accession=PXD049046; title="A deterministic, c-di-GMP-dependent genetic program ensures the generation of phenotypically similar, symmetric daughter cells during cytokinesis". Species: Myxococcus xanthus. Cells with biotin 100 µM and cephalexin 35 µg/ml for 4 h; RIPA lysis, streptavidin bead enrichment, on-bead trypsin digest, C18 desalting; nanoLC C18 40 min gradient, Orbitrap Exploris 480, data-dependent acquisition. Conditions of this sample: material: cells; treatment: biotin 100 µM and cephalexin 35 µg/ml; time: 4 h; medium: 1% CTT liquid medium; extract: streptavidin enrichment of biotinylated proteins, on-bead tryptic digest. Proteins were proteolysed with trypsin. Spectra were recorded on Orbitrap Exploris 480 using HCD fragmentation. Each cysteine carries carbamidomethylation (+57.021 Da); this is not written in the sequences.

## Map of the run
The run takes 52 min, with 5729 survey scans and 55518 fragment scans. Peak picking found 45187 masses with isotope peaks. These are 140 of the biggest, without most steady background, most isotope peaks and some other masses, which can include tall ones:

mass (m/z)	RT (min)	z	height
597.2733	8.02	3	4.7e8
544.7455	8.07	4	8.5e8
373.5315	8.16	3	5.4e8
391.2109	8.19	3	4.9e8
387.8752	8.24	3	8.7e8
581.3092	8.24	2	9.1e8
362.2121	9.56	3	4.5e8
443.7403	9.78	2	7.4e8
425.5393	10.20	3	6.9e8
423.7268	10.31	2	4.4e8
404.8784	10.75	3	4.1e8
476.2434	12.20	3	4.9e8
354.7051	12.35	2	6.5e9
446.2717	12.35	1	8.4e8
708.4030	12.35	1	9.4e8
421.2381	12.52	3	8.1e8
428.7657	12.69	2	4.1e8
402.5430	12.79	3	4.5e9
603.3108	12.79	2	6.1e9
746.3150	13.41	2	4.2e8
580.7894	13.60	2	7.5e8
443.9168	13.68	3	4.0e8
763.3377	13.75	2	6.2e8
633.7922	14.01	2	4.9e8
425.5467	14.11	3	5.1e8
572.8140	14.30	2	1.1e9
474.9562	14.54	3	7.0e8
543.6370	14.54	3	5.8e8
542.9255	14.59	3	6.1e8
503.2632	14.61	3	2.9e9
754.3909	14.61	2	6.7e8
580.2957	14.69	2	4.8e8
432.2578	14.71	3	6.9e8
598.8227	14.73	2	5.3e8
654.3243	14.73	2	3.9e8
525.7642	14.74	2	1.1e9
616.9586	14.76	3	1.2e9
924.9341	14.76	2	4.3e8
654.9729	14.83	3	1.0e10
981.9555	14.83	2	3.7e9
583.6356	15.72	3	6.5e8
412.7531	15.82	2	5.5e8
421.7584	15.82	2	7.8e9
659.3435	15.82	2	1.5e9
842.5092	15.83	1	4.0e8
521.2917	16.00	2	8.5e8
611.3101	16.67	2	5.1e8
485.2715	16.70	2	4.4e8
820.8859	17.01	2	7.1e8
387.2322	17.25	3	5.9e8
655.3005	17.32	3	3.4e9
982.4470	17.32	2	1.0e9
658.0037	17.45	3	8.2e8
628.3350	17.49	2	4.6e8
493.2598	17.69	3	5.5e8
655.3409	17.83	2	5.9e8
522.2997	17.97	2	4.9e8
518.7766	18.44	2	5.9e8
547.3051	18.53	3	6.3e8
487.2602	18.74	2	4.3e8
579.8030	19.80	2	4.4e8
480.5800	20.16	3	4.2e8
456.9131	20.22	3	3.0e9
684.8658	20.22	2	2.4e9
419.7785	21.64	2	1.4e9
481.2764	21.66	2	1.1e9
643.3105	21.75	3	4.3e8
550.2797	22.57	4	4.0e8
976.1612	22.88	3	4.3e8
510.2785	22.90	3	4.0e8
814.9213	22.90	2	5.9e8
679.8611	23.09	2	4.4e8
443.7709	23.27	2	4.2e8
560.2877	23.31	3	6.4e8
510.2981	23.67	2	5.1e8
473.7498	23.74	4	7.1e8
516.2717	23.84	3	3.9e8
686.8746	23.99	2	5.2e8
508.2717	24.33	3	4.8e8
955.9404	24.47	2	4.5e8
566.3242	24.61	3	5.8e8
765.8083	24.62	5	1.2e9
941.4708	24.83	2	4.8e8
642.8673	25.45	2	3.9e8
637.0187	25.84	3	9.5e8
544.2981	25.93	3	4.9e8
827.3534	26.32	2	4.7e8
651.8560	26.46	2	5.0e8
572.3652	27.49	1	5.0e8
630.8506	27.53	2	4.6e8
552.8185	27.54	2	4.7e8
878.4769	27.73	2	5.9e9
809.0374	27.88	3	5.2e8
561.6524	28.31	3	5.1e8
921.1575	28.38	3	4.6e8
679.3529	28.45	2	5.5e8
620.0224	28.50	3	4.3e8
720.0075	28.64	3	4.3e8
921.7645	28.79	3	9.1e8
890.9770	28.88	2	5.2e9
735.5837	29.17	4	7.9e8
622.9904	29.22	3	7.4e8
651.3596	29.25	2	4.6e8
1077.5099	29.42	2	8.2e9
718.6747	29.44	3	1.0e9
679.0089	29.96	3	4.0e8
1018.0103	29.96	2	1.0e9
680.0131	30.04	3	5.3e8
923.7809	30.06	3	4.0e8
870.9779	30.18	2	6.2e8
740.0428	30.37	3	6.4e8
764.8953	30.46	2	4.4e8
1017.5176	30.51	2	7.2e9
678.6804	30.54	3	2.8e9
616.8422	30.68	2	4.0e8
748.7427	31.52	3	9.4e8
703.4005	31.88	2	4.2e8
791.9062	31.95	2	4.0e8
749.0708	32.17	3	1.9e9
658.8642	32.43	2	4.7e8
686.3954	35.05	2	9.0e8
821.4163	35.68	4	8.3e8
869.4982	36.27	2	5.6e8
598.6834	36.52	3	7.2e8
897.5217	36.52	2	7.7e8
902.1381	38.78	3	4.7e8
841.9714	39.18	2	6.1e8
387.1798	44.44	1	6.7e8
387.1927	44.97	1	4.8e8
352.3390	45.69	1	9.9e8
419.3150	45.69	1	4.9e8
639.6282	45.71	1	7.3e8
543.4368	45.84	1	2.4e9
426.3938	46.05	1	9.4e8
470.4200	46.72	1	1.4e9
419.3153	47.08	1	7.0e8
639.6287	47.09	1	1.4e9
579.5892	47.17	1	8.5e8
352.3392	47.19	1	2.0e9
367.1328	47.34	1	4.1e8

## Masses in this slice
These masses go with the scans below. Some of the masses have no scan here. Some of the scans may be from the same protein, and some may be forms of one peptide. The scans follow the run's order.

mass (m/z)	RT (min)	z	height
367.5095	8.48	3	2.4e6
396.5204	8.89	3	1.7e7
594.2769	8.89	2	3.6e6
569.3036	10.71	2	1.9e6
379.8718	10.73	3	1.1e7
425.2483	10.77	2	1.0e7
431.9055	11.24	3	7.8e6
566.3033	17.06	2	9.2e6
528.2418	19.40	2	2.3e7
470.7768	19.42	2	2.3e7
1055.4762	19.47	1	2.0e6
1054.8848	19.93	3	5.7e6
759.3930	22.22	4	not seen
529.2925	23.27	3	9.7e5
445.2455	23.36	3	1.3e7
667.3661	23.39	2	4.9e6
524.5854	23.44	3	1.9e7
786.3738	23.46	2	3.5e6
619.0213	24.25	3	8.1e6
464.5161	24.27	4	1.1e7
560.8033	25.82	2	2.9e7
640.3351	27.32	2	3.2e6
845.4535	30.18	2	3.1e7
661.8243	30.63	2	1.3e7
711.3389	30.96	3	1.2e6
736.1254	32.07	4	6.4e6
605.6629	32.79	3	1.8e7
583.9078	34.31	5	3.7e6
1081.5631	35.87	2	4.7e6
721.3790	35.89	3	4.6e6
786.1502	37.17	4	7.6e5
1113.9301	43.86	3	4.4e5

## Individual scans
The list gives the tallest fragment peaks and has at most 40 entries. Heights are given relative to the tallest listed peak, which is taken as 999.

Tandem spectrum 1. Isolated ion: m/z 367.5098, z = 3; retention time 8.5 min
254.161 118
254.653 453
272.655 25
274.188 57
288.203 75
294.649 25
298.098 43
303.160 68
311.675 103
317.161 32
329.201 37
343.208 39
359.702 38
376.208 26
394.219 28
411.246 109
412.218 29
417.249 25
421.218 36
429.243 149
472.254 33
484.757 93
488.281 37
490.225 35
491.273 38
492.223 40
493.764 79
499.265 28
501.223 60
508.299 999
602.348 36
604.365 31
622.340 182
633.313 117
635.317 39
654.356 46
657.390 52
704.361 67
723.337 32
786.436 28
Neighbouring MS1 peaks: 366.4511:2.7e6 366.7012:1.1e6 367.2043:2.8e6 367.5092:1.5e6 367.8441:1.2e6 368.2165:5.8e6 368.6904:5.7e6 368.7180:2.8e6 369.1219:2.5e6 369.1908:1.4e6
Identified fragments:
288.203  y2
417.249  y3
488.281  y4
704.361  y6
421.218  y7(2+)
501.223  y8(2+)
492.223  y8-H2O(2+)
Best candidate: VCHSEAELR (prob. 0.90)
Source protein: D-alanine-D-alanine ligase family protein (MXAN_4097, Q1D4Z8)

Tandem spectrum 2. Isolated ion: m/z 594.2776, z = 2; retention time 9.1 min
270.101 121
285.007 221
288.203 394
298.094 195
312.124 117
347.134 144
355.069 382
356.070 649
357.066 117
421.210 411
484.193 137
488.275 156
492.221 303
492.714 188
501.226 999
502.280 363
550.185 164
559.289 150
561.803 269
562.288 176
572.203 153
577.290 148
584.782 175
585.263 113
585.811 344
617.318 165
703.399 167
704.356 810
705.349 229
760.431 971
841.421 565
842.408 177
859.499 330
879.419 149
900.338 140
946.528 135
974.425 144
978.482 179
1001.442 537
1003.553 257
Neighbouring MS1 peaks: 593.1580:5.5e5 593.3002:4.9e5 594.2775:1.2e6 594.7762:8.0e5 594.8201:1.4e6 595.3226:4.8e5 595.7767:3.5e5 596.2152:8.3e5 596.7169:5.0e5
Against scan 1, the neutral mass is about 87.03 Da heavier. Shared peaks include scan 1's y2, y4, y6, y7(2+) and y8(2+).
Identified fragments:
288.203  y2
488.275  y4
617.318  y5
704.356  y6
841.421  y7
421.210  y7(2+)
1001.442  y8
501.226  y8(2+)
347.134  b3
484.193  b4
900.338  b8
492.221  y8-H2O(2+)
492.714  y8-NH3(2+)
585.263  precursor-H2O(2+)
270.101  internal-CH-CO
298.094  internal-CH
Best candidate: SVCHSEAELR (prob. 0.99)
Source protein: D-alanine-D-alanine ligase family protein (MXAN_4097, Q1D4Z8)

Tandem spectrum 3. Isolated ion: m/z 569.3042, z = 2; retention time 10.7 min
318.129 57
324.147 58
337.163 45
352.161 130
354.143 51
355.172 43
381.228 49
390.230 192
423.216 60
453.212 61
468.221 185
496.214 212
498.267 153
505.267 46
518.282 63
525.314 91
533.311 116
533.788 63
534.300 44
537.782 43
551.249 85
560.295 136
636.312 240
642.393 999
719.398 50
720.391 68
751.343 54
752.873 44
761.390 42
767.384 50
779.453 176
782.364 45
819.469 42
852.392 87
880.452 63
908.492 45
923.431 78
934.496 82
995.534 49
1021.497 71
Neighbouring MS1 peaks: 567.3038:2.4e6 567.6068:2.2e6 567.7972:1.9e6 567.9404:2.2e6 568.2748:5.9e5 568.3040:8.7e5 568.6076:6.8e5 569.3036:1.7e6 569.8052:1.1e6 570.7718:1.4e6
Identified fragments:
642.393  y6
779.453  y7
390.230  y7(2+)
908.492  y8
995.534  y9
498.267  y9(2+)
533.788  y10(2+)
496.214  b5
751.343  b8
381.228  y7-H2O(2+)
468.221  a5
560.295  precursor-H2O(2+)
354.143  internal-SEH
Best candidate: AASEHPASVLR (prob. 0.99)
Source protein: D-alanine-D-alanine ligase family protein (MXAN_4097, Q1D4Z8)

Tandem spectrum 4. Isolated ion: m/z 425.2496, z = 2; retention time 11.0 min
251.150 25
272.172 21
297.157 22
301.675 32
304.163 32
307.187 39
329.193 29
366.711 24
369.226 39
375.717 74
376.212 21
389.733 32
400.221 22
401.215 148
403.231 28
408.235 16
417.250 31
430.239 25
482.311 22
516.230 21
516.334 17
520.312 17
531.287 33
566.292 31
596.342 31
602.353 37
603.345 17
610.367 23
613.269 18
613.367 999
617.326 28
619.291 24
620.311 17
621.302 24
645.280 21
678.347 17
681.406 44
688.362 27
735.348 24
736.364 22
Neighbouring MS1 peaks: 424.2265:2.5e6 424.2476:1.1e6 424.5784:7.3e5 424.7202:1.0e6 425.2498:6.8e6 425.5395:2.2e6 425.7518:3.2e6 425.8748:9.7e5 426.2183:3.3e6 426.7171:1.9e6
Identified fragments:
272.172  y2
369.226  y3
482.311  y4
610.367  y5
681.406  y6
389.733  y7(2+)
Best candidate: APAQIPPR (prob. 0.90)
Source protein: D-alanine-D-alanine ligase family protein (MXAN_4097, Q1D4Z8)

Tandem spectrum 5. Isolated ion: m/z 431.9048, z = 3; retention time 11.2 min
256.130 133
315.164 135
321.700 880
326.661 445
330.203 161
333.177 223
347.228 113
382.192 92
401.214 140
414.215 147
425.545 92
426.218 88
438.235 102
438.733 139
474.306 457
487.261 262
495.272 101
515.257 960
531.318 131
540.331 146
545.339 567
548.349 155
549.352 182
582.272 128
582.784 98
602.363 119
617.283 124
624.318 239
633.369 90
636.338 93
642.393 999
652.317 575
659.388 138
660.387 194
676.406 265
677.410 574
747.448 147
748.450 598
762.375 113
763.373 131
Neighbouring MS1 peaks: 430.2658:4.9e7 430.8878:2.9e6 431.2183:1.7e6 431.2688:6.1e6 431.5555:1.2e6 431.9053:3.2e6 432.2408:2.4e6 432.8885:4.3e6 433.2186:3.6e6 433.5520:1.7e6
Identified fragments:
474.306  y4
545.339  y5
642.393  y6
321.700  y6(2+)
515.257  b5
652.317  b6
326.661  b6(2+)
487.261  a5
624.318  a6
256.130  internal-PAS
Best candidate: RAASEHPASVLR (prob. 0.90)
Source protein: D-alanine-D-alanine ligase family protein (MXAN_4097, Q1D4Z8)

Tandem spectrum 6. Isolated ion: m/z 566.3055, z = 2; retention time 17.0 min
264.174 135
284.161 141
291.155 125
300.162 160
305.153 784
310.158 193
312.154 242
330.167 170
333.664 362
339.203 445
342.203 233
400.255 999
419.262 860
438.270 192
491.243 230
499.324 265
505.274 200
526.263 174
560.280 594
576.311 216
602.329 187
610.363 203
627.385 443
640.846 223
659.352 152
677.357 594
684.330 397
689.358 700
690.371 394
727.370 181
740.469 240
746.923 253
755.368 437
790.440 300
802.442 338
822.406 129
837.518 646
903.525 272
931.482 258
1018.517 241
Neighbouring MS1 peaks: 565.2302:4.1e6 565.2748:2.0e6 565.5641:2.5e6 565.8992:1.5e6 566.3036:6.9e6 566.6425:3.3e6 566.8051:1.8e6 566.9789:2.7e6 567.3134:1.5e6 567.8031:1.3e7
Identified fragments:
602.329  y5
689.358  y6
802.442  y7
931.482  y8
1018.517  y9
330.167  b3
312.154  b3-H2O
Best candidate: LSELSAENLR (prob. 0.99)
Source protein: D-alanine-D-alanine ligase family protein (MXAN_4097, Q1D4Z8)
Probably co-isolated: VELLTAGTTAR, charge 2, m/z 566.32; its peaks: b3 342.203, y5 505.274, y6 576.311, y7 677.357, y8 790.440, y9 903.525

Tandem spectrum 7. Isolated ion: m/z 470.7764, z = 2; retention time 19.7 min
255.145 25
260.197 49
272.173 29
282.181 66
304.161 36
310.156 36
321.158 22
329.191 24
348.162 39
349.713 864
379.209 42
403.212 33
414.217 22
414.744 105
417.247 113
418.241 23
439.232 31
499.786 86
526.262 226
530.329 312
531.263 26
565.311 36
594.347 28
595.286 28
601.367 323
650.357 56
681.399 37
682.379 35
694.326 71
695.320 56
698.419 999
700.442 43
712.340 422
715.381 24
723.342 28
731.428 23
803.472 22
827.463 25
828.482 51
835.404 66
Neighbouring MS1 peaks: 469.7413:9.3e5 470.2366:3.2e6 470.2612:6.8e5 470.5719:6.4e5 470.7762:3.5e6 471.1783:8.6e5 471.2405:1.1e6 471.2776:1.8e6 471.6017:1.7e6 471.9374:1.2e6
Identified fragments:
304.161  y2
417.247  y3
530.329  y4
601.367  y5
698.419  y6
349.713  y6(2+)
827.463  y7
681.399  y6-NH3
282.181  internal-PAL
Best candidate: LEPALLER (prob. 0.99)
Source protein: D-alanine-D-alanine ligase family protein (MXAN_4097, Q1D4Z8)
Probably co-isolated: NLWSTYR, charge 2, m/z 470.24; its peaks: b3 414.217, y3 439.232, y4 526.262, y5 712.340

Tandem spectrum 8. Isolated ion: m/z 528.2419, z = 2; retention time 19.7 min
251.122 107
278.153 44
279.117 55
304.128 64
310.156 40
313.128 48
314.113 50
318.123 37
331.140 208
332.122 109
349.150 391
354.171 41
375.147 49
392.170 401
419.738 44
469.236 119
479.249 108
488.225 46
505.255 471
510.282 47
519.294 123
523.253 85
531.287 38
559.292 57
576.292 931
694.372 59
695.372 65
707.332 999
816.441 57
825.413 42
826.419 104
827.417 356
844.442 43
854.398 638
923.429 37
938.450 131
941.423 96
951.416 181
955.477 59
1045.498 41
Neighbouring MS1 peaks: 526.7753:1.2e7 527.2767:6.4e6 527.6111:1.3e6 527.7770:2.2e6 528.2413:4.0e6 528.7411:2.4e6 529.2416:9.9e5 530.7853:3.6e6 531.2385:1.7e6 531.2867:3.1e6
Identified fragments:
392.170  y3
505.255  y4
576.292  y5
707.332  y6
354.171  y6(2+)
854.398  y7
941.423  y8
349.150  b3
318.123  y2-NH3
375.147  y3-NH3
488.225  y4-NH3
923.429  y8-H2O
331.140  b3-H2O
332.122  b3-NH3
251.122  internal-FM-CO
279.117  internal-FM
Best candidate: NSFMALGCR (prob. 0.99)
Source protein: D-alanine-D-alanine ligase family protein (MXAN_4097, Q1D4Z8)

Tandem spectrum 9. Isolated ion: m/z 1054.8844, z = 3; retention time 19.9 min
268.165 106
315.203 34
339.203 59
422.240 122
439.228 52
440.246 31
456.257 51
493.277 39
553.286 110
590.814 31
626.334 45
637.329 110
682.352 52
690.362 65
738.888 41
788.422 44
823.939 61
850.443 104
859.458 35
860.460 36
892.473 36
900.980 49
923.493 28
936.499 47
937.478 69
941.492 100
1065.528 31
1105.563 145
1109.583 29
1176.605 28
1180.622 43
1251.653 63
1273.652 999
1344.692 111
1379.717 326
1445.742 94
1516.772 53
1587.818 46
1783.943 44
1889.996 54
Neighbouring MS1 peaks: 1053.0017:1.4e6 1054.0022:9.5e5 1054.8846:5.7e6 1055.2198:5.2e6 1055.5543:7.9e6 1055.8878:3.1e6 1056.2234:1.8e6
Identified fragments:
456.257  y4
682.352  y6
850.443  y8
937.478  y9
1105.563  y11
553.286  y11(2+)
1176.605  y12
1273.652  y13
637.329  y13(2+)
1344.692  y14
1445.742  y15
1516.772  y16
1587.818  y17
1783.943  y19
892.473  y19(2+)
315.203  b3
941.492  b9
1109.583  b11
1180.622  b12
590.814  b12(2+)
1251.653  b13
626.334  b13(2+)
1379.717  b14
690.362  b14(2+)
738.888  b15(2+)
788.422  b16(2+)
823.939  b17(2+)
859.458  b18(2+)
1889.996  b20
439.228  y4-NH3
900.980  b19-H2O(2+)
936.499  b20-H2O(2+)
268.165  internal-PVA
339.203  internal-PVAA
Best candidate: KSVPLEEGTPAAAQPVAATAPAPASPAPEPSPR (prob. 0.99)
Source protein: D-alanine-D-alanine ligase family protein (MXAN_4097, Q1D4Z8)

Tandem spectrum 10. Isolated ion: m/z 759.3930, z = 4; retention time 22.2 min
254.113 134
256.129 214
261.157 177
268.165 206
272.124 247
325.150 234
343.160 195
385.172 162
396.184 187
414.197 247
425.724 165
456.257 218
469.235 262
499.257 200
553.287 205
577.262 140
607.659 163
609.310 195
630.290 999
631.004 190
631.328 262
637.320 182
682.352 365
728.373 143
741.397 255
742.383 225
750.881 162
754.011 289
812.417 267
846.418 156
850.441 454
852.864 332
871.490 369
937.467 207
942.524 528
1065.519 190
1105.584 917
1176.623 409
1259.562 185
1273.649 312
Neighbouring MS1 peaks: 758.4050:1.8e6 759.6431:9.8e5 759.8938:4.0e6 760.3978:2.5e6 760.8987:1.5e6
Relative to scan 9, the neutral mass is about 128.09 Da lighter. Shared peaks include that scan's y6, y8, y9, y11, y11(2+), y12, y13 and y13(2+).
Identified fragments:
456.257  y4
682.352  y6
850.441  y8
425.724  y8(2+)
937.467  y9
469.235  y9(2+)
1105.584  y11
553.287  y11(2+)
1176.623  y12
1273.649  y13
637.320  y13(2+)
256.129  internal-GTP
268.165  internal-PVA
385.172  internal-EGTP
Best candidate: SVPLEEGTPAAAQPVAATAPAPASPAPEPSPR (prob. 0.60)
Source protein: D-alanine-D-alanine ligase family protein (MXAN_4097, Q1D4Z8), if the peptide is right

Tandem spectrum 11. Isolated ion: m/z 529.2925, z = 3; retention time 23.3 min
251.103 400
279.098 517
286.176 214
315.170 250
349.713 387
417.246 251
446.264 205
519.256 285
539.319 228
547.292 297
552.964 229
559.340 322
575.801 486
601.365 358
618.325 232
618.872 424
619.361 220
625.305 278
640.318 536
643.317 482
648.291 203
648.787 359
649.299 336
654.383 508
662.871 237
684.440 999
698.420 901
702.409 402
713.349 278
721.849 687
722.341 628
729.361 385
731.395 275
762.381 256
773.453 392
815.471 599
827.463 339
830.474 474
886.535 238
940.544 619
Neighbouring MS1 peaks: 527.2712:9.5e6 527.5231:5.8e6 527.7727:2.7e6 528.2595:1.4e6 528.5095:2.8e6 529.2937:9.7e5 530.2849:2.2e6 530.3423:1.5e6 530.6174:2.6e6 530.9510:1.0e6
Relative to scan 7, this peptide measures about 645.32 Da heavier. The peaks in common include scan 7's y3, y5, y6, y6(2+) and y7.
Identified fragments:
417.246  y3
601.365  y5
698.420  y6
349.713  y6(2+)
827.463  y7
940.544  y8
618.872  y11(2+)
654.383  y12(2+)
279.098  b2
251.103  a2
539.319  internal-PAKLE
Best candidate: YDAPAKLEPALLER (prob. 0.99)
Source protein: D-alanine-D-alanine ligase family protein (MXAN_4097, Q1D4Z8)

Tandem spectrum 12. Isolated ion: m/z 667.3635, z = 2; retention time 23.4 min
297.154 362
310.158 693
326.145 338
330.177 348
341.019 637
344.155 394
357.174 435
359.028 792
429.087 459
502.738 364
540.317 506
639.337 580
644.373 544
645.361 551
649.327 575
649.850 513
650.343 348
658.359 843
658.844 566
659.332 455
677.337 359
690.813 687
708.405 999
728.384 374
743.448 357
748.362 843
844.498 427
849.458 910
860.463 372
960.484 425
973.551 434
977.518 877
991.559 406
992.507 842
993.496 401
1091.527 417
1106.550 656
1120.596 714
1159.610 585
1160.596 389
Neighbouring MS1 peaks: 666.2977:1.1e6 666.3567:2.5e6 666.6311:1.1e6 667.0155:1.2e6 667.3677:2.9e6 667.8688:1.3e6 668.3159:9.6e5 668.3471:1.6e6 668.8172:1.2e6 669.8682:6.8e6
Identified fragments:
644.373  y6
743.448  y7
844.498  y8
991.559  y9
1120.596  y10
860.463  b8
973.551  b9
1159.610  b11
344.155  y3-NH3
326.145  b3-NH3
658.359  precursor-H2O(2+)
658.844  precursor-NH3(2+)
Best candidate: GREFTVGLLGER (prob. 0.99)
Source protein: D-alanine-D-alanine ligase family protein (MXAN_4097, Q1D4Z8)

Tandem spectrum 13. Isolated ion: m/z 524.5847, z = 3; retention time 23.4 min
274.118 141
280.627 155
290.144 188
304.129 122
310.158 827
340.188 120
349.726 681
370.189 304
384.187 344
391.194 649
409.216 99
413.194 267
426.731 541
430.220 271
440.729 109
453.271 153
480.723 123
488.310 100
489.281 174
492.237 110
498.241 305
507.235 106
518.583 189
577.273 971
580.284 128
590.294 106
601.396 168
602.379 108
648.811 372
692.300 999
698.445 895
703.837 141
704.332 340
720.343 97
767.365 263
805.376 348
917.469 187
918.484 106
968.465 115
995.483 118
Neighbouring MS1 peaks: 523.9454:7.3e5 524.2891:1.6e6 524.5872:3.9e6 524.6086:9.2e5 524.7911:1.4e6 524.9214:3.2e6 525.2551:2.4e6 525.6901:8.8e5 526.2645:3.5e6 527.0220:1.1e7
Identified fragments:
290.144  y2
391.194  y3
577.273  y4
692.300  y5
805.376  y6
580.284  y7(2+)
648.811  y8(2+)
413.194  b3
767.365  b4
384.187  b4(2+)
440.729  b5(2+)
995.483  b6
498.241  b6(2+)
280.627  y4-NH3(2+)
703.837  y9-H2O(2+)
704.332  y9-NH3(2+)
518.583  precursor-H2O(3+)
492.237  internal-HK(bio)
Best candidate: FQHK(bio)LDWTDR (prob. 0.90)
Source protein: D-alanine-D-alanine ligase family protein (MXAN_4097, Q1D4Z8)

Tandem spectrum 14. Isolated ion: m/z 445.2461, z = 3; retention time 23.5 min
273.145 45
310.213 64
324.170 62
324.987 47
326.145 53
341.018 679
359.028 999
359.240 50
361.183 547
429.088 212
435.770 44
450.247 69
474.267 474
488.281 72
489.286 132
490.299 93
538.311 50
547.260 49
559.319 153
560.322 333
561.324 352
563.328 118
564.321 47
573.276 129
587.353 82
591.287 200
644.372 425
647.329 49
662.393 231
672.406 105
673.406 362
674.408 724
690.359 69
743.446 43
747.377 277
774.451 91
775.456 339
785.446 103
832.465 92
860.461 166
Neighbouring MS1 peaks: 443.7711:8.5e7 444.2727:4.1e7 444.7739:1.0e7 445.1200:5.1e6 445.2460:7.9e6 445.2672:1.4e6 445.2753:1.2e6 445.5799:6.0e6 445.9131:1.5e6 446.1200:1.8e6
Same neutral mass as scan 12, in a different charge state and at about the same time. Shared peaks include that scan's b8, y6 and y7.
Identified fragments:
361.183  y3
474.267  y4
587.353  y5
644.372  y6
743.446  y7
591.287  b5
690.359  b6
747.377  b7
860.461  b8
326.145  b3-NH3
573.276  b5-H2O
832.465  a8
Best candidate: GREFTVGLLGER (prob. 0.90)
Source protein: D-alanine-D-alanine ligase family protein (MXAN_4097, Q1D4Z8)
Probably co-isolated: LTLAELAR, charge 2, m/z 443.77; its peaks: y3 359.240, y4 488.281, y5 559.319, y6 672.406

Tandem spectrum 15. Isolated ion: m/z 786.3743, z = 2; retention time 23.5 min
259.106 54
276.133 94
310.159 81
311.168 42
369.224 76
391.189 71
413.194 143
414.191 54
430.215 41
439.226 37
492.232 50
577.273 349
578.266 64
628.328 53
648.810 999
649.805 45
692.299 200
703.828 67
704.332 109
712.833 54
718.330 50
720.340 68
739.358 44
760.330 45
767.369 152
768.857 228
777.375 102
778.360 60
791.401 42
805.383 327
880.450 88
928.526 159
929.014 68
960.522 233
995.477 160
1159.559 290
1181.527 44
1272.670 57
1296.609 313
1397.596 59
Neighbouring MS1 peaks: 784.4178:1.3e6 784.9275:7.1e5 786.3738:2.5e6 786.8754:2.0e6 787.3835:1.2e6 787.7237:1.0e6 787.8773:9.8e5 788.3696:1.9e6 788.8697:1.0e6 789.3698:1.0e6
Same neutral mass as scan 13, at another charge and at about the same time. Shared peaks include scan 13's b3, b4, b6, y3, y4, y5, y6 and y8(2+).
Identified fragments:
391.189  y3
577.273  y4
692.299  y5
805.383  y6
1159.559  y7
1296.609  y8
648.810  y8(2+)
712.833  y9(2+)
276.133  b2
413.194  b3
767.369  b4
880.450  b5
995.477  b6
703.828  y9-H2O(2+)
704.332  y9-NH3(2+)
259.106  b2-NH3
777.375  precursor-H2O(2+)
Best candidate: FQHK(bio)LDWTDR (prob. 0.90)
Source protein: D-alanine-D-alanine ligase family protein (MXAN_4097, Q1D4Z8)

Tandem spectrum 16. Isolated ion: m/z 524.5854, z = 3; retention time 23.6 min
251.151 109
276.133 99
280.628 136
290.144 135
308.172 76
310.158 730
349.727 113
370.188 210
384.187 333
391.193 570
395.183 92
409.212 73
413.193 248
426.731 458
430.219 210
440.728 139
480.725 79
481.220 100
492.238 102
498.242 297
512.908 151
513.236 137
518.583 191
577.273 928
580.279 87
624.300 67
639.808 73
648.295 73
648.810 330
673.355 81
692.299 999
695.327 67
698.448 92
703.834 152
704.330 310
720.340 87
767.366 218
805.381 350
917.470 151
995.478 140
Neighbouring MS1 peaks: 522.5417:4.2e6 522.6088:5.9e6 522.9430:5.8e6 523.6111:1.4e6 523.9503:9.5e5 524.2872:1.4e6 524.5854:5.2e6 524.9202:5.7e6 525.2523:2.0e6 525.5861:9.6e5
The same neutral mass as scan 15, at another charge and at about the same time. Shared peaks include scan 15's b3, b4, b6, y3, y4, y5, y6 and y8(2+).
Identified fragments:
290.144  y2
391.193  y3
577.273  y4
692.299  y5
805.381  y6
580.279  y7(2+)
648.810  y8(2+)
276.133  b2
413.193  b3
767.366  b4
384.187  b4(2+)
440.728  b5(2+)
995.478  b6
498.242  b6(2+)
280.628  y4-NH3(2+)
639.808  y8-H2O(2+)
703.834  y9-H2O(2+)
704.330  y9-NH3(2+)
395.183  b3-H2O
518.583  precursor-H2O(3+)
492.238  internal-HK(bio)
Best candidate: FQHK(bio)LDWTDR (prob. 0.90)
Source protein: D-alanine-D-alanine ligase family protein (MXAN_4097, Q1D4Z8)

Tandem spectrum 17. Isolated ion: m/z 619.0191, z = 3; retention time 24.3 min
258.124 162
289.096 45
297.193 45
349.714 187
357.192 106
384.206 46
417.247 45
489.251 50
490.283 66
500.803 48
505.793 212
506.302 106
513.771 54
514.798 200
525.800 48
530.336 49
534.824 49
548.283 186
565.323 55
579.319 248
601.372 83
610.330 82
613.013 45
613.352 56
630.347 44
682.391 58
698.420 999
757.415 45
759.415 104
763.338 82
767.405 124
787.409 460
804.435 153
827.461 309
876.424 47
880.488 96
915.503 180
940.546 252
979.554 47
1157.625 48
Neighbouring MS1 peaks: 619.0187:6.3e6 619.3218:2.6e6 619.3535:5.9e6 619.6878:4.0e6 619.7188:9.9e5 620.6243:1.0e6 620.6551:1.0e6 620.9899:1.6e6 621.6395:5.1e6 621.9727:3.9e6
Against scan 11, the neutral mass is about 269.18 Da heavier. Shared peaks include scan 11's y3, y5, y6, y6(2+), y7 and y8. Moved by the same mass: scan 11's b2 to 548.283 (b4 here).
Identified fragments:
417.247  y3
601.372  y5
698.420  y6
349.714  y6(2+)
827.461  y7
940.546  y8
534.824  y9(2+)
548.283  b4
787.409  b7
915.503  b8
514.798  b9(2+)
1157.625  b10
579.319  b10(2+)
505.793  b9-H2O(2+)
759.415  a7
613.013  precursor-H2O(3+)
297.193  internal-PAK
613.352  precursor-H2O(3+) isotope
Best candidate: IRYDAPAKLEPALLER (prob. 0.99)
Source protein: D-alanine-D-alanine ligase family protein (MXAN_4097, Q1D4Z8)

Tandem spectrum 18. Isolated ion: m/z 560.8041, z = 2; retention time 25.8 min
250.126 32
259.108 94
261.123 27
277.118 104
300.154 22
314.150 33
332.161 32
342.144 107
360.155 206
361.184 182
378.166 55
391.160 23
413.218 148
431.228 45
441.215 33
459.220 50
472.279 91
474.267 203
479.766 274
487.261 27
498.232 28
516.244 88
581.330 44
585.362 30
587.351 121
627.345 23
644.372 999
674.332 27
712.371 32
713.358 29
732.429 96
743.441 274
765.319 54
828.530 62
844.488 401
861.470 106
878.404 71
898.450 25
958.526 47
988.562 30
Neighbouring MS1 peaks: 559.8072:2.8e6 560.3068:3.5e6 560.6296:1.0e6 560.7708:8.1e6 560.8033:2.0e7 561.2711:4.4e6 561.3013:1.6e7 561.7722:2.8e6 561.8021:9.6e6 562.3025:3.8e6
Relative to scan 12, this peptide measures about 213.12 Da lighter. Shared peaks include that scan's y6, y7 and y8.
Identified fragments:
361.184  y3
474.267  y4
587.351  y5
644.372  y6
743.441  y7
844.488  y8
277.118  b2
378.166  b3
627.345  y6-NH3
259.108  b2-H2O
360.155  b3-H2O
459.220  b4-H2O
516.244  b5-H2O
300.154  internal-LGE
Best candidate: EFTVGLLGER (prob. 0.99)
Source protein: D-alanine-D-alanine ligase family protein (MXAN_4097, Q1D4Z8)
Probably co-isolated: YPEFLPEVK, charge 2, m/z 561.30; its peaks: b2 261.123, y4 472.279, y5 585.362, y6 732.429, y7 861.470, y8 958.526

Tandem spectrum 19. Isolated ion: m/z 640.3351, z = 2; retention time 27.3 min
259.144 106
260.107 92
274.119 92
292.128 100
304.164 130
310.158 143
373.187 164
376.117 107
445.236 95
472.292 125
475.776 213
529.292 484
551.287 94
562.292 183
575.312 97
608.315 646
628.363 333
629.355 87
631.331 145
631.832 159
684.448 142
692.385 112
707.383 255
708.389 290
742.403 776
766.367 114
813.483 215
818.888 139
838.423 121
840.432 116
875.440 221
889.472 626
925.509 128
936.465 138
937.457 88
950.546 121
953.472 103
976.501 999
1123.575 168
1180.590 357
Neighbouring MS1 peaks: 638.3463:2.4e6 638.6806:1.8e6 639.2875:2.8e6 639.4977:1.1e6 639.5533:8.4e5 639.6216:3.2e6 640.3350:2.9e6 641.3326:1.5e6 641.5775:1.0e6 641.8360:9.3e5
Identified fragments:
529.292  y2
628.363  y3
742.403  y4
889.472  y5
445.236  y5(2+)
976.501  y6
1123.575  y7
562.292  y7(2+)
1180.590  y8
304.164  b3
373.187  b4-H2O
631.331  precursor-H2O(2+)
631.832  precursor-NH3(2+)
274.119  internal-GFS-H2O
292.128  internal-GFS
Best candidate: VGFSFNVK(bio)R (prob. 0.90)
Source protein: D-alanine-D-alanine ligase family protein (MXAN_4097, Q1D4Z8)

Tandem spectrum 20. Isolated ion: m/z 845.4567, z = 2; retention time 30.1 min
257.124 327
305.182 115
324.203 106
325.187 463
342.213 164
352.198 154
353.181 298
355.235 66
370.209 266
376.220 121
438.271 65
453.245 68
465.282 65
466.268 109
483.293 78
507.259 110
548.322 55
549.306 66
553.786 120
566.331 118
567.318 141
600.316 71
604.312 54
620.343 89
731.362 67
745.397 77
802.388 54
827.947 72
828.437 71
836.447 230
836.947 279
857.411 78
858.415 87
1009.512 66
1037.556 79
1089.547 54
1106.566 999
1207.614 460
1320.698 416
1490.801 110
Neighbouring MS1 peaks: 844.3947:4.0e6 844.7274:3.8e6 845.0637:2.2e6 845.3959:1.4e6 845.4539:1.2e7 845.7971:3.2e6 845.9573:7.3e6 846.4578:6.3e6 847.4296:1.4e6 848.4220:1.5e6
Identified fragments:
305.182  y3
376.220  y4
507.259  y5
620.343  y6
1009.512  y9
1106.566  y10
553.786  y10(2+)
1207.614  y11
604.312  y11(2+)
1320.698  y12
1490.801  y14
257.124  b3
370.209  b4
483.293  b5
1089.547  y10-NH3
352.198  b4-H2O
353.181  b4-NH3
465.282  b5-H2O
466.268  b5-NH3
566.331  b6-H2O
567.318  b6-NH3
342.213  a4
836.447  precursor-H2O(2+)
836.947  precursor-NH3(2+)
355.235  internal-AGIL
600.316  internal-PNFQL
Best candidate: QAGILTPNFQLMATGK (prob. 0.99)
Source protein: D-alanine-D-alanine ligase family protein (MXAN_4097, Q1D4Z8)

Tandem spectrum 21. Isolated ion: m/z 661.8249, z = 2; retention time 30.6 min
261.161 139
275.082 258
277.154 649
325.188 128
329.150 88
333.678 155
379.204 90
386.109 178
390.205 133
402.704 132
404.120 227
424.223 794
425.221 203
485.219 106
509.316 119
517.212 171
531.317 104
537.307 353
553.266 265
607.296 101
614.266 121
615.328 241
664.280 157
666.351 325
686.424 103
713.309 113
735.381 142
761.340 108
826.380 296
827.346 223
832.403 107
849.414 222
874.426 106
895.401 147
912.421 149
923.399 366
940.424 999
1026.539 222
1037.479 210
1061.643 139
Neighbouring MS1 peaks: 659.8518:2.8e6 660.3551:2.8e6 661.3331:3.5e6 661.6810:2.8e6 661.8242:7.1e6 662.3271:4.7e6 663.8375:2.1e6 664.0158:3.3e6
Identified fragments:
277.154  b2
424.223  b3
537.307  b4
666.351  b5
826.380  b6
940.424  b7
1037.479  b8
923.399  b7-NH3
509.316  a4
261.161  internal-FI
275.082  internal-CN
325.188  internal-NPL
390.205  internal-FIE
404.120  internal-ECN
485.219  internal-CNPL
553.266  internal-YFIE
Best candidate: IYFIECNPLPG (prob. 0.99)
Source protein: D-alanine-D-alanine ligase family protein (MXAN_4097, Q1D4Z8)

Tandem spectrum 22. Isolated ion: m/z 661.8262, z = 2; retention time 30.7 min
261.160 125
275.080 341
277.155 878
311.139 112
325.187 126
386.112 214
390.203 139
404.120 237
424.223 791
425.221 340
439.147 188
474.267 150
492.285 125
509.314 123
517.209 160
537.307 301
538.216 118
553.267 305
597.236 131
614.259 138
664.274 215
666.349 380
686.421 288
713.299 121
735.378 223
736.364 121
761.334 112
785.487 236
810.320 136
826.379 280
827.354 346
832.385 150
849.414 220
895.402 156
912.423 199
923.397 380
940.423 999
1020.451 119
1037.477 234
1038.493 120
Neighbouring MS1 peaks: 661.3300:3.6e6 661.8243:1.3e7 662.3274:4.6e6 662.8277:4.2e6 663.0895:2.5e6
The same precursor as scan 21 and at about the same time. Recurring here: that scan's b2, b3, b4, b5, b6, b7 and b8.
Identified fragments:
277.155  b2
424.223  b3
537.307  b4
666.349  b5
826.379  b6
940.423  b7
1037.477  b8
923.397  b7-NH3
1020.451  b8-NH3
509.314  a4
912.423  a7
261.160  internal-FI
275.080  internal-CN
311.139  internal-YF
325.187  internal-NPL
386.112  internal-ECN-H2O
390.203  internal-FIE
404.120  internal-ECN
517.209  internal-IECN
553.267  internal-YFIE
Best candidate: IYFIECNPLPG (prob. 0.99)
Source protein: D-alanine-D-alanine ligase family protein (MXAN_4097, Q1D4Z8)

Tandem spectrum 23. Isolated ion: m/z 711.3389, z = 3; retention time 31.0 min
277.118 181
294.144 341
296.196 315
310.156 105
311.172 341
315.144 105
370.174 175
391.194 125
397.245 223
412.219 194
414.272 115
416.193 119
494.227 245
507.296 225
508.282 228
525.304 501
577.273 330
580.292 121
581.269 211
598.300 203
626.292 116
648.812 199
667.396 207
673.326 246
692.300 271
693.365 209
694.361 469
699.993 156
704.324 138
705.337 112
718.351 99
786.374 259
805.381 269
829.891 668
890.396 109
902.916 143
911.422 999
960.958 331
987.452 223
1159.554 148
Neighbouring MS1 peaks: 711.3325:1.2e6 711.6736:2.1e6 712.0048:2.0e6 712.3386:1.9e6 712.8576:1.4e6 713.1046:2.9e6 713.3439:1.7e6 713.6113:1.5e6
Compared with scan 16, this peptide measures about 560.26 Da heavier. Shared peaks include that scan's y3, y4, y5, y6 and y8(2+).
Identified fragments:
391.194  y3
577.273  y4
692.300  y5
805.381  y6
1159.554  y7
648.812  y8(2+)
786.374  y10(2+)
829.891  y11(2+)
911.422  y12(2+)
960.958  y13(2+)
673.326  y14(3+)
311.172  b3
704.324  y9-NH3(2+)
902.916  y12-NH3(2+)
294.144  b3-NH3
705.337  precursor-H2O(3+)
Best candidate: NPVYSFQHK(bio)LDWTDR (prob. 0.90)
Source protein: D-alanine-D-alanine ligase family protein (MXAN_4097, Q1D4Z8)

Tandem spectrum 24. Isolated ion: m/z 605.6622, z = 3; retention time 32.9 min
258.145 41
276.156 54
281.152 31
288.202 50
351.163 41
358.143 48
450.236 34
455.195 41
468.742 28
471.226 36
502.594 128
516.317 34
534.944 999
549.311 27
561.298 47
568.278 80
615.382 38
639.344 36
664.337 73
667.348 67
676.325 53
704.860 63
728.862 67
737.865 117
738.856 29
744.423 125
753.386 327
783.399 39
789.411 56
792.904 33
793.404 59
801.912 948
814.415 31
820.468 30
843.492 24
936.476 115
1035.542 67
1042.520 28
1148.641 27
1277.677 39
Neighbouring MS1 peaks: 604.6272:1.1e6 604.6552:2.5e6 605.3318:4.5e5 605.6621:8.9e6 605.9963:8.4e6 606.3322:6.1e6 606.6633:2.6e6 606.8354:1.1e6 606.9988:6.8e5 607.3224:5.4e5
Identified fragments:
276.156  y2
561.298  y4
281.152  y4(2+)
676.325  y5
789.411  y6
936.476  y7
468.742  y7(2+)
1035.542  y8
1148.641  y9
1277.677  y10
639.344  y10(2+)
704.860  y11(2+)
753.386  y12(2+)
502.594  y12(3+)
801.912  y13(2+)
534.944  y13(3+)
667.348  b6
258.145  y2-H2O
792.904  y13-H2O(2+)
793.404  y13-NH3(2+)
358.143  internal-PME
455.195  internal-PPME
471.226  internal-PMEI
568.278  internal-PPMEI
Best candidate: VLPPMEIVFLDREEK (prob. 0.99)
Source protein: D-alanine-D-alanine ligase family protein (MXAN_4097, Q1D4Z8)

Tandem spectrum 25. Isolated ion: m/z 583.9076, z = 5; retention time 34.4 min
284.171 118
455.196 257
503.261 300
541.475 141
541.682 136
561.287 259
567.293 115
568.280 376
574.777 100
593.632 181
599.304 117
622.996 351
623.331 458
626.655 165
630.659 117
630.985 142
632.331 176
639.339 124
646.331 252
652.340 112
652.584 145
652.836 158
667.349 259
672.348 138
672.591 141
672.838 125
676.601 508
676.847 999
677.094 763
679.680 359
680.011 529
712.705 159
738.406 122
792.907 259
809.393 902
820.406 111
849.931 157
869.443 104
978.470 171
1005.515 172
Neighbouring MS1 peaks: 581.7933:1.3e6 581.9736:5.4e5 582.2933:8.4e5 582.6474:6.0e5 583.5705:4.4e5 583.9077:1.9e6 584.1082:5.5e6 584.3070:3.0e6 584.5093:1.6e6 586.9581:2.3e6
Identified fragments:
284.171  y2
646.331  y5
809.393  y6
1005.515  y8
503.261  y8(2+)
630.659  y15(3+)
679.680  y16(3+)
712.705  y17(3+)
869.443  y21(3+)
541.475  y22(5+)
667.349  b6
455.196  internal-PPME
568.280  internal-PPMEI
680.011  y16(3+) isotope
Best candidate: VLPPMEIVFLDREEKNPVYSFQHK (prob. 0.90)
Source protein: D-alanine-D-alanine ligase family protein (MXAN_4097, Q1D4Z8)

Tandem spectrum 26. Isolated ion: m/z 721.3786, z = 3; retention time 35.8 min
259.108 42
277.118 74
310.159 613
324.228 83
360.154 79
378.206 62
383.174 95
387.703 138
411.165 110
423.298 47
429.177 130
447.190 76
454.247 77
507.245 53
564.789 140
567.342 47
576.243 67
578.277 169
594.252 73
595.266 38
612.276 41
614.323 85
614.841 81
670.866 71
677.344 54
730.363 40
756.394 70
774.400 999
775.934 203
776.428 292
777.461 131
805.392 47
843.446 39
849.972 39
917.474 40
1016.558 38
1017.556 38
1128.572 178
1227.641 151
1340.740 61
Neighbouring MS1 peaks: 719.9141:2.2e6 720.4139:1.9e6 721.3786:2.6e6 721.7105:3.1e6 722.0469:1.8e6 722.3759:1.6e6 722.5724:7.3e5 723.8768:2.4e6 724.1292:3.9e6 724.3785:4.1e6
Identified fragments:
507.245  y5
578.277  y6
677.344  y7
774.400  y8
387.703  y8(2+)
1128.572  y9
564.789  y9(2+)
1227.641  y10
614.323  y10(2+)
670.866  y11(2+)
775.934  y13(2+)
277.118  b2
756.394  y8-H2O
259.108  b2-H2O
360.154  b3-H2O
447.190  b4-H2O
594.252  b5-H2O
917.474  b8-H2O
324.228  internal-PLI
423.298  internal-PLIV
454.247  internal-VK(bio)
Best candidate: EFTSFPLIVK(bio)PVAEGSSK (prob. 0.90)
Source protein: D-alanine-D-alanine ligase family protein (MXAN_4097, Q1D4Z8)

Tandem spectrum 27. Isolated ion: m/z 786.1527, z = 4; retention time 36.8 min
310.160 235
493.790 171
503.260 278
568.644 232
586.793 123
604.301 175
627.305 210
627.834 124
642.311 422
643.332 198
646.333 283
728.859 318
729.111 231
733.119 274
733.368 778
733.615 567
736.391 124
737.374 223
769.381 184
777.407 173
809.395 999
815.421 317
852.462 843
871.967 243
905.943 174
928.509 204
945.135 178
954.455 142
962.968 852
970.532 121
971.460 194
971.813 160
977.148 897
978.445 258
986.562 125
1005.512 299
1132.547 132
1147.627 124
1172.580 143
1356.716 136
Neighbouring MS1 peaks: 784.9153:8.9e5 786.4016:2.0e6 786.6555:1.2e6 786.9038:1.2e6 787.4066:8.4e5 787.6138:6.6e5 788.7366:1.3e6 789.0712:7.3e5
Identified fragments:
646.333  y5
809.395  y6
1005.512  y8
503.260  y8(2+)
737.374  y10(2+)
977.148  y22(3+)
733.119  y22(4+)
728.859  y10-NH3(2+)
1172.580  y17-H2O(2+)
733.368  y22(4+) isotope
733.615  y22(4+) 2nd isotope
Best candidate: VLPPMEIVFLDREEK(bio)NPVYSFQHK (prob. 0.40)
Source protein: D-alanine-D-alanine ligase family protein (MXAN_4097, Q1D4Z8), if the peptide is right

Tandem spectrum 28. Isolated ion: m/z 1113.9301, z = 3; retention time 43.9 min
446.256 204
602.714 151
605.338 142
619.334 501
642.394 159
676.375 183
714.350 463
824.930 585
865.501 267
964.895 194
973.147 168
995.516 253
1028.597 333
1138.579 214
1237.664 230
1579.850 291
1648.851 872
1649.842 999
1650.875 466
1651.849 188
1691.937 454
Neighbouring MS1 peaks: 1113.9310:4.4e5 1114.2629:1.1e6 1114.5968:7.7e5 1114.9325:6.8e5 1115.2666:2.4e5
Identified fragments:
446.256  y4
1028.597  y10
1648.851  y16
824.930  y16(2+)
714.350  b6
995.516  b9
1237.664  b11
619.334  b11(2+)
1691.937  b15
1649.842  y16 isotope
Best candidate: NRESQVPALLELLDIPYTGSDPATLSIALDK (prob. 0.60)
Source protein: D-alanine-D-alanine ligase family protein (MXAN_4097, Q1D4Z8), if the peptide is right

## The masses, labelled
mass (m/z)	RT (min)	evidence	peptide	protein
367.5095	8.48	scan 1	VCHSEAELR	D-alanine-D-alanine ligase family protein (Q1D4Z8)
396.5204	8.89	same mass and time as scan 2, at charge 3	SVCHSEAELR	D-alanine-D-alanine ligase family protein (Q1D4Z8)
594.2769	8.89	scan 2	SVCHSEAELR	D-alanine-D-alanine ligase family protein (Q1D4Z8)
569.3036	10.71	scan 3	AASEHPASVLR	D-alanine-D-alanine ligase family protein (Q1D4Z8)
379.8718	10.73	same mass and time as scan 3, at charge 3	AASEHPASVLR	D-alanine-D-alanine ligase family protein (Q1D4Z8)
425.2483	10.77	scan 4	APAQIPPR	D-alanine-D-alanine ligase family protein (Q1D4Z8)
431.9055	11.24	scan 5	RAASEHPASVLR	D-alanine-D-alanine ligase family protein (Q1D4Z8)
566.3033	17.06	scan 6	LSELSAENLR	D-alanine-D-alanine ligase family protein (Q1D4Z8)
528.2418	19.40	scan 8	NSFMALGCR	D-alanine-D-alanine ligase family protein (Q1D4Z8)
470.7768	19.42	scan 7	LEPALLER	D-alanine-D-alanine ligase family protein (Q1D4Z8)
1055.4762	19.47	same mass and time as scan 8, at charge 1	NSFMALGCR	D-alanine-D-alanine ligase family protein (Q1D4Z8)
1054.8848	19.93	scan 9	KSVPLEEGTPAAAQPVAATAPAPASPAPEPSPR	D-alanine-D-alanine ligase family protein (Q1D4Z8)
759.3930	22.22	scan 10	SVPLEEGTPAAAQPVAATAPAPASPAPEPSPR (uncertain)	D-alanine-D-alanine ligase family protein (Q1D4Z8), if the peptide is right
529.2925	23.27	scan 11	YDAPAKLEPALLER	D-alanine-D-alanine ligase family protein (Q1D4Z8)
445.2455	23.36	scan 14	GREFTVGLLGER	D-alanine-D-alanine ligase family protein (Q1D4Z8)
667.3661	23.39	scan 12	GREFTVGLLGER	D-alanine-D-alanine ligase family protein (Q1D4Z8)
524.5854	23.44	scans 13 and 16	FQHK(bio)LDWTDR	D-alanine-D-alanine ligase family protein (Q1D4Z8)
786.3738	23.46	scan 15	FQHK(bio)LDWTDR	D-alanine-D-alanine ligase family protein (Q1D4Z8)
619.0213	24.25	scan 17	IRYDAPAKLEPALLER	D-alanine-D-alanine ligase family protein (Q1D4Z8)
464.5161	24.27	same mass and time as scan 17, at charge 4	IRYDAPAKLEPALLER	D-alanine-D-alanine ligase family protein (Q1D4Z8)
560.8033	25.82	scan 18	EFTVGLLGER	D-alanine-D-alanine ligase family protein (Q1D4Z8)
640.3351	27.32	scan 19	VGFSFNVK(bio)R	D-alanine-D-alanine ligase family protein (Q1D4Z8)
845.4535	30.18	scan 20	QAGILTPNFQLMATGK	D-alanine-D-alanine ligase family protein (Q1D4Z8)
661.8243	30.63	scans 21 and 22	IYFIECNPLPG	D-alanine-D-alanine ligase family protein (Q1D4Z8)
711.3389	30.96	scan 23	NPVYSFQHK(bio)LDWTDR	D-alanine-D-alanine ligase family protein (Q1D4Z8)
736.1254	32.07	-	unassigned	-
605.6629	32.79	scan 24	VLPPMEIVFLDREEK	D-alanine-D-alanine ligase family protein (Q1D4Z8)
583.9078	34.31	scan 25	VLPPMEIVFLDREEKNPVYSFQHK	D-alanine-D-alanine ligase family protein (Q1D4Z8)
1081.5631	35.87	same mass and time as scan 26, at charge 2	EFTSFPLIVK(bio)PVAEGSSK	D-alanine-D-alanine ligase family protein (Q1D4Z8)
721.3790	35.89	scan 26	EFTSFPLIVK(bio)PVAEGSSK	D-alanine-D-alanine ligase family protein (Q1D4Z8)
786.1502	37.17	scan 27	VLPPMEIVFLDREEK(bio)NPVYSFQHK (only a guess)	D-alanine-D-alanine ligase family protein (Q1D4Z8), if the peptide is right
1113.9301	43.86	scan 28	NRESQVPALLELLDIPYTGSDPATLSIALDK (uncertain)	D-alanine-D-alanine ligase family protein (Q1D4Z8), if the peptide is right

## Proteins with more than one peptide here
- Scans 1, 2, 3, 4, 5, 6, 7, 8, 9, 11, 12, 13, 14, 15, 16, 17, 18, 19, 20, 21, 22, 23, 24, 25 and 26: 21 peptides of D-alanine-D-alanine ligase family protein (MXAN_4097, Q1D4Z8). These scans cover residues 128-137, 243-250, 348-356, 464-479, 485-502, 508-517, 539-550, 554-599, 606-614, 629-639 and 680-724 of its 729 residues. Scans 10, 27 and 28 may belong here too.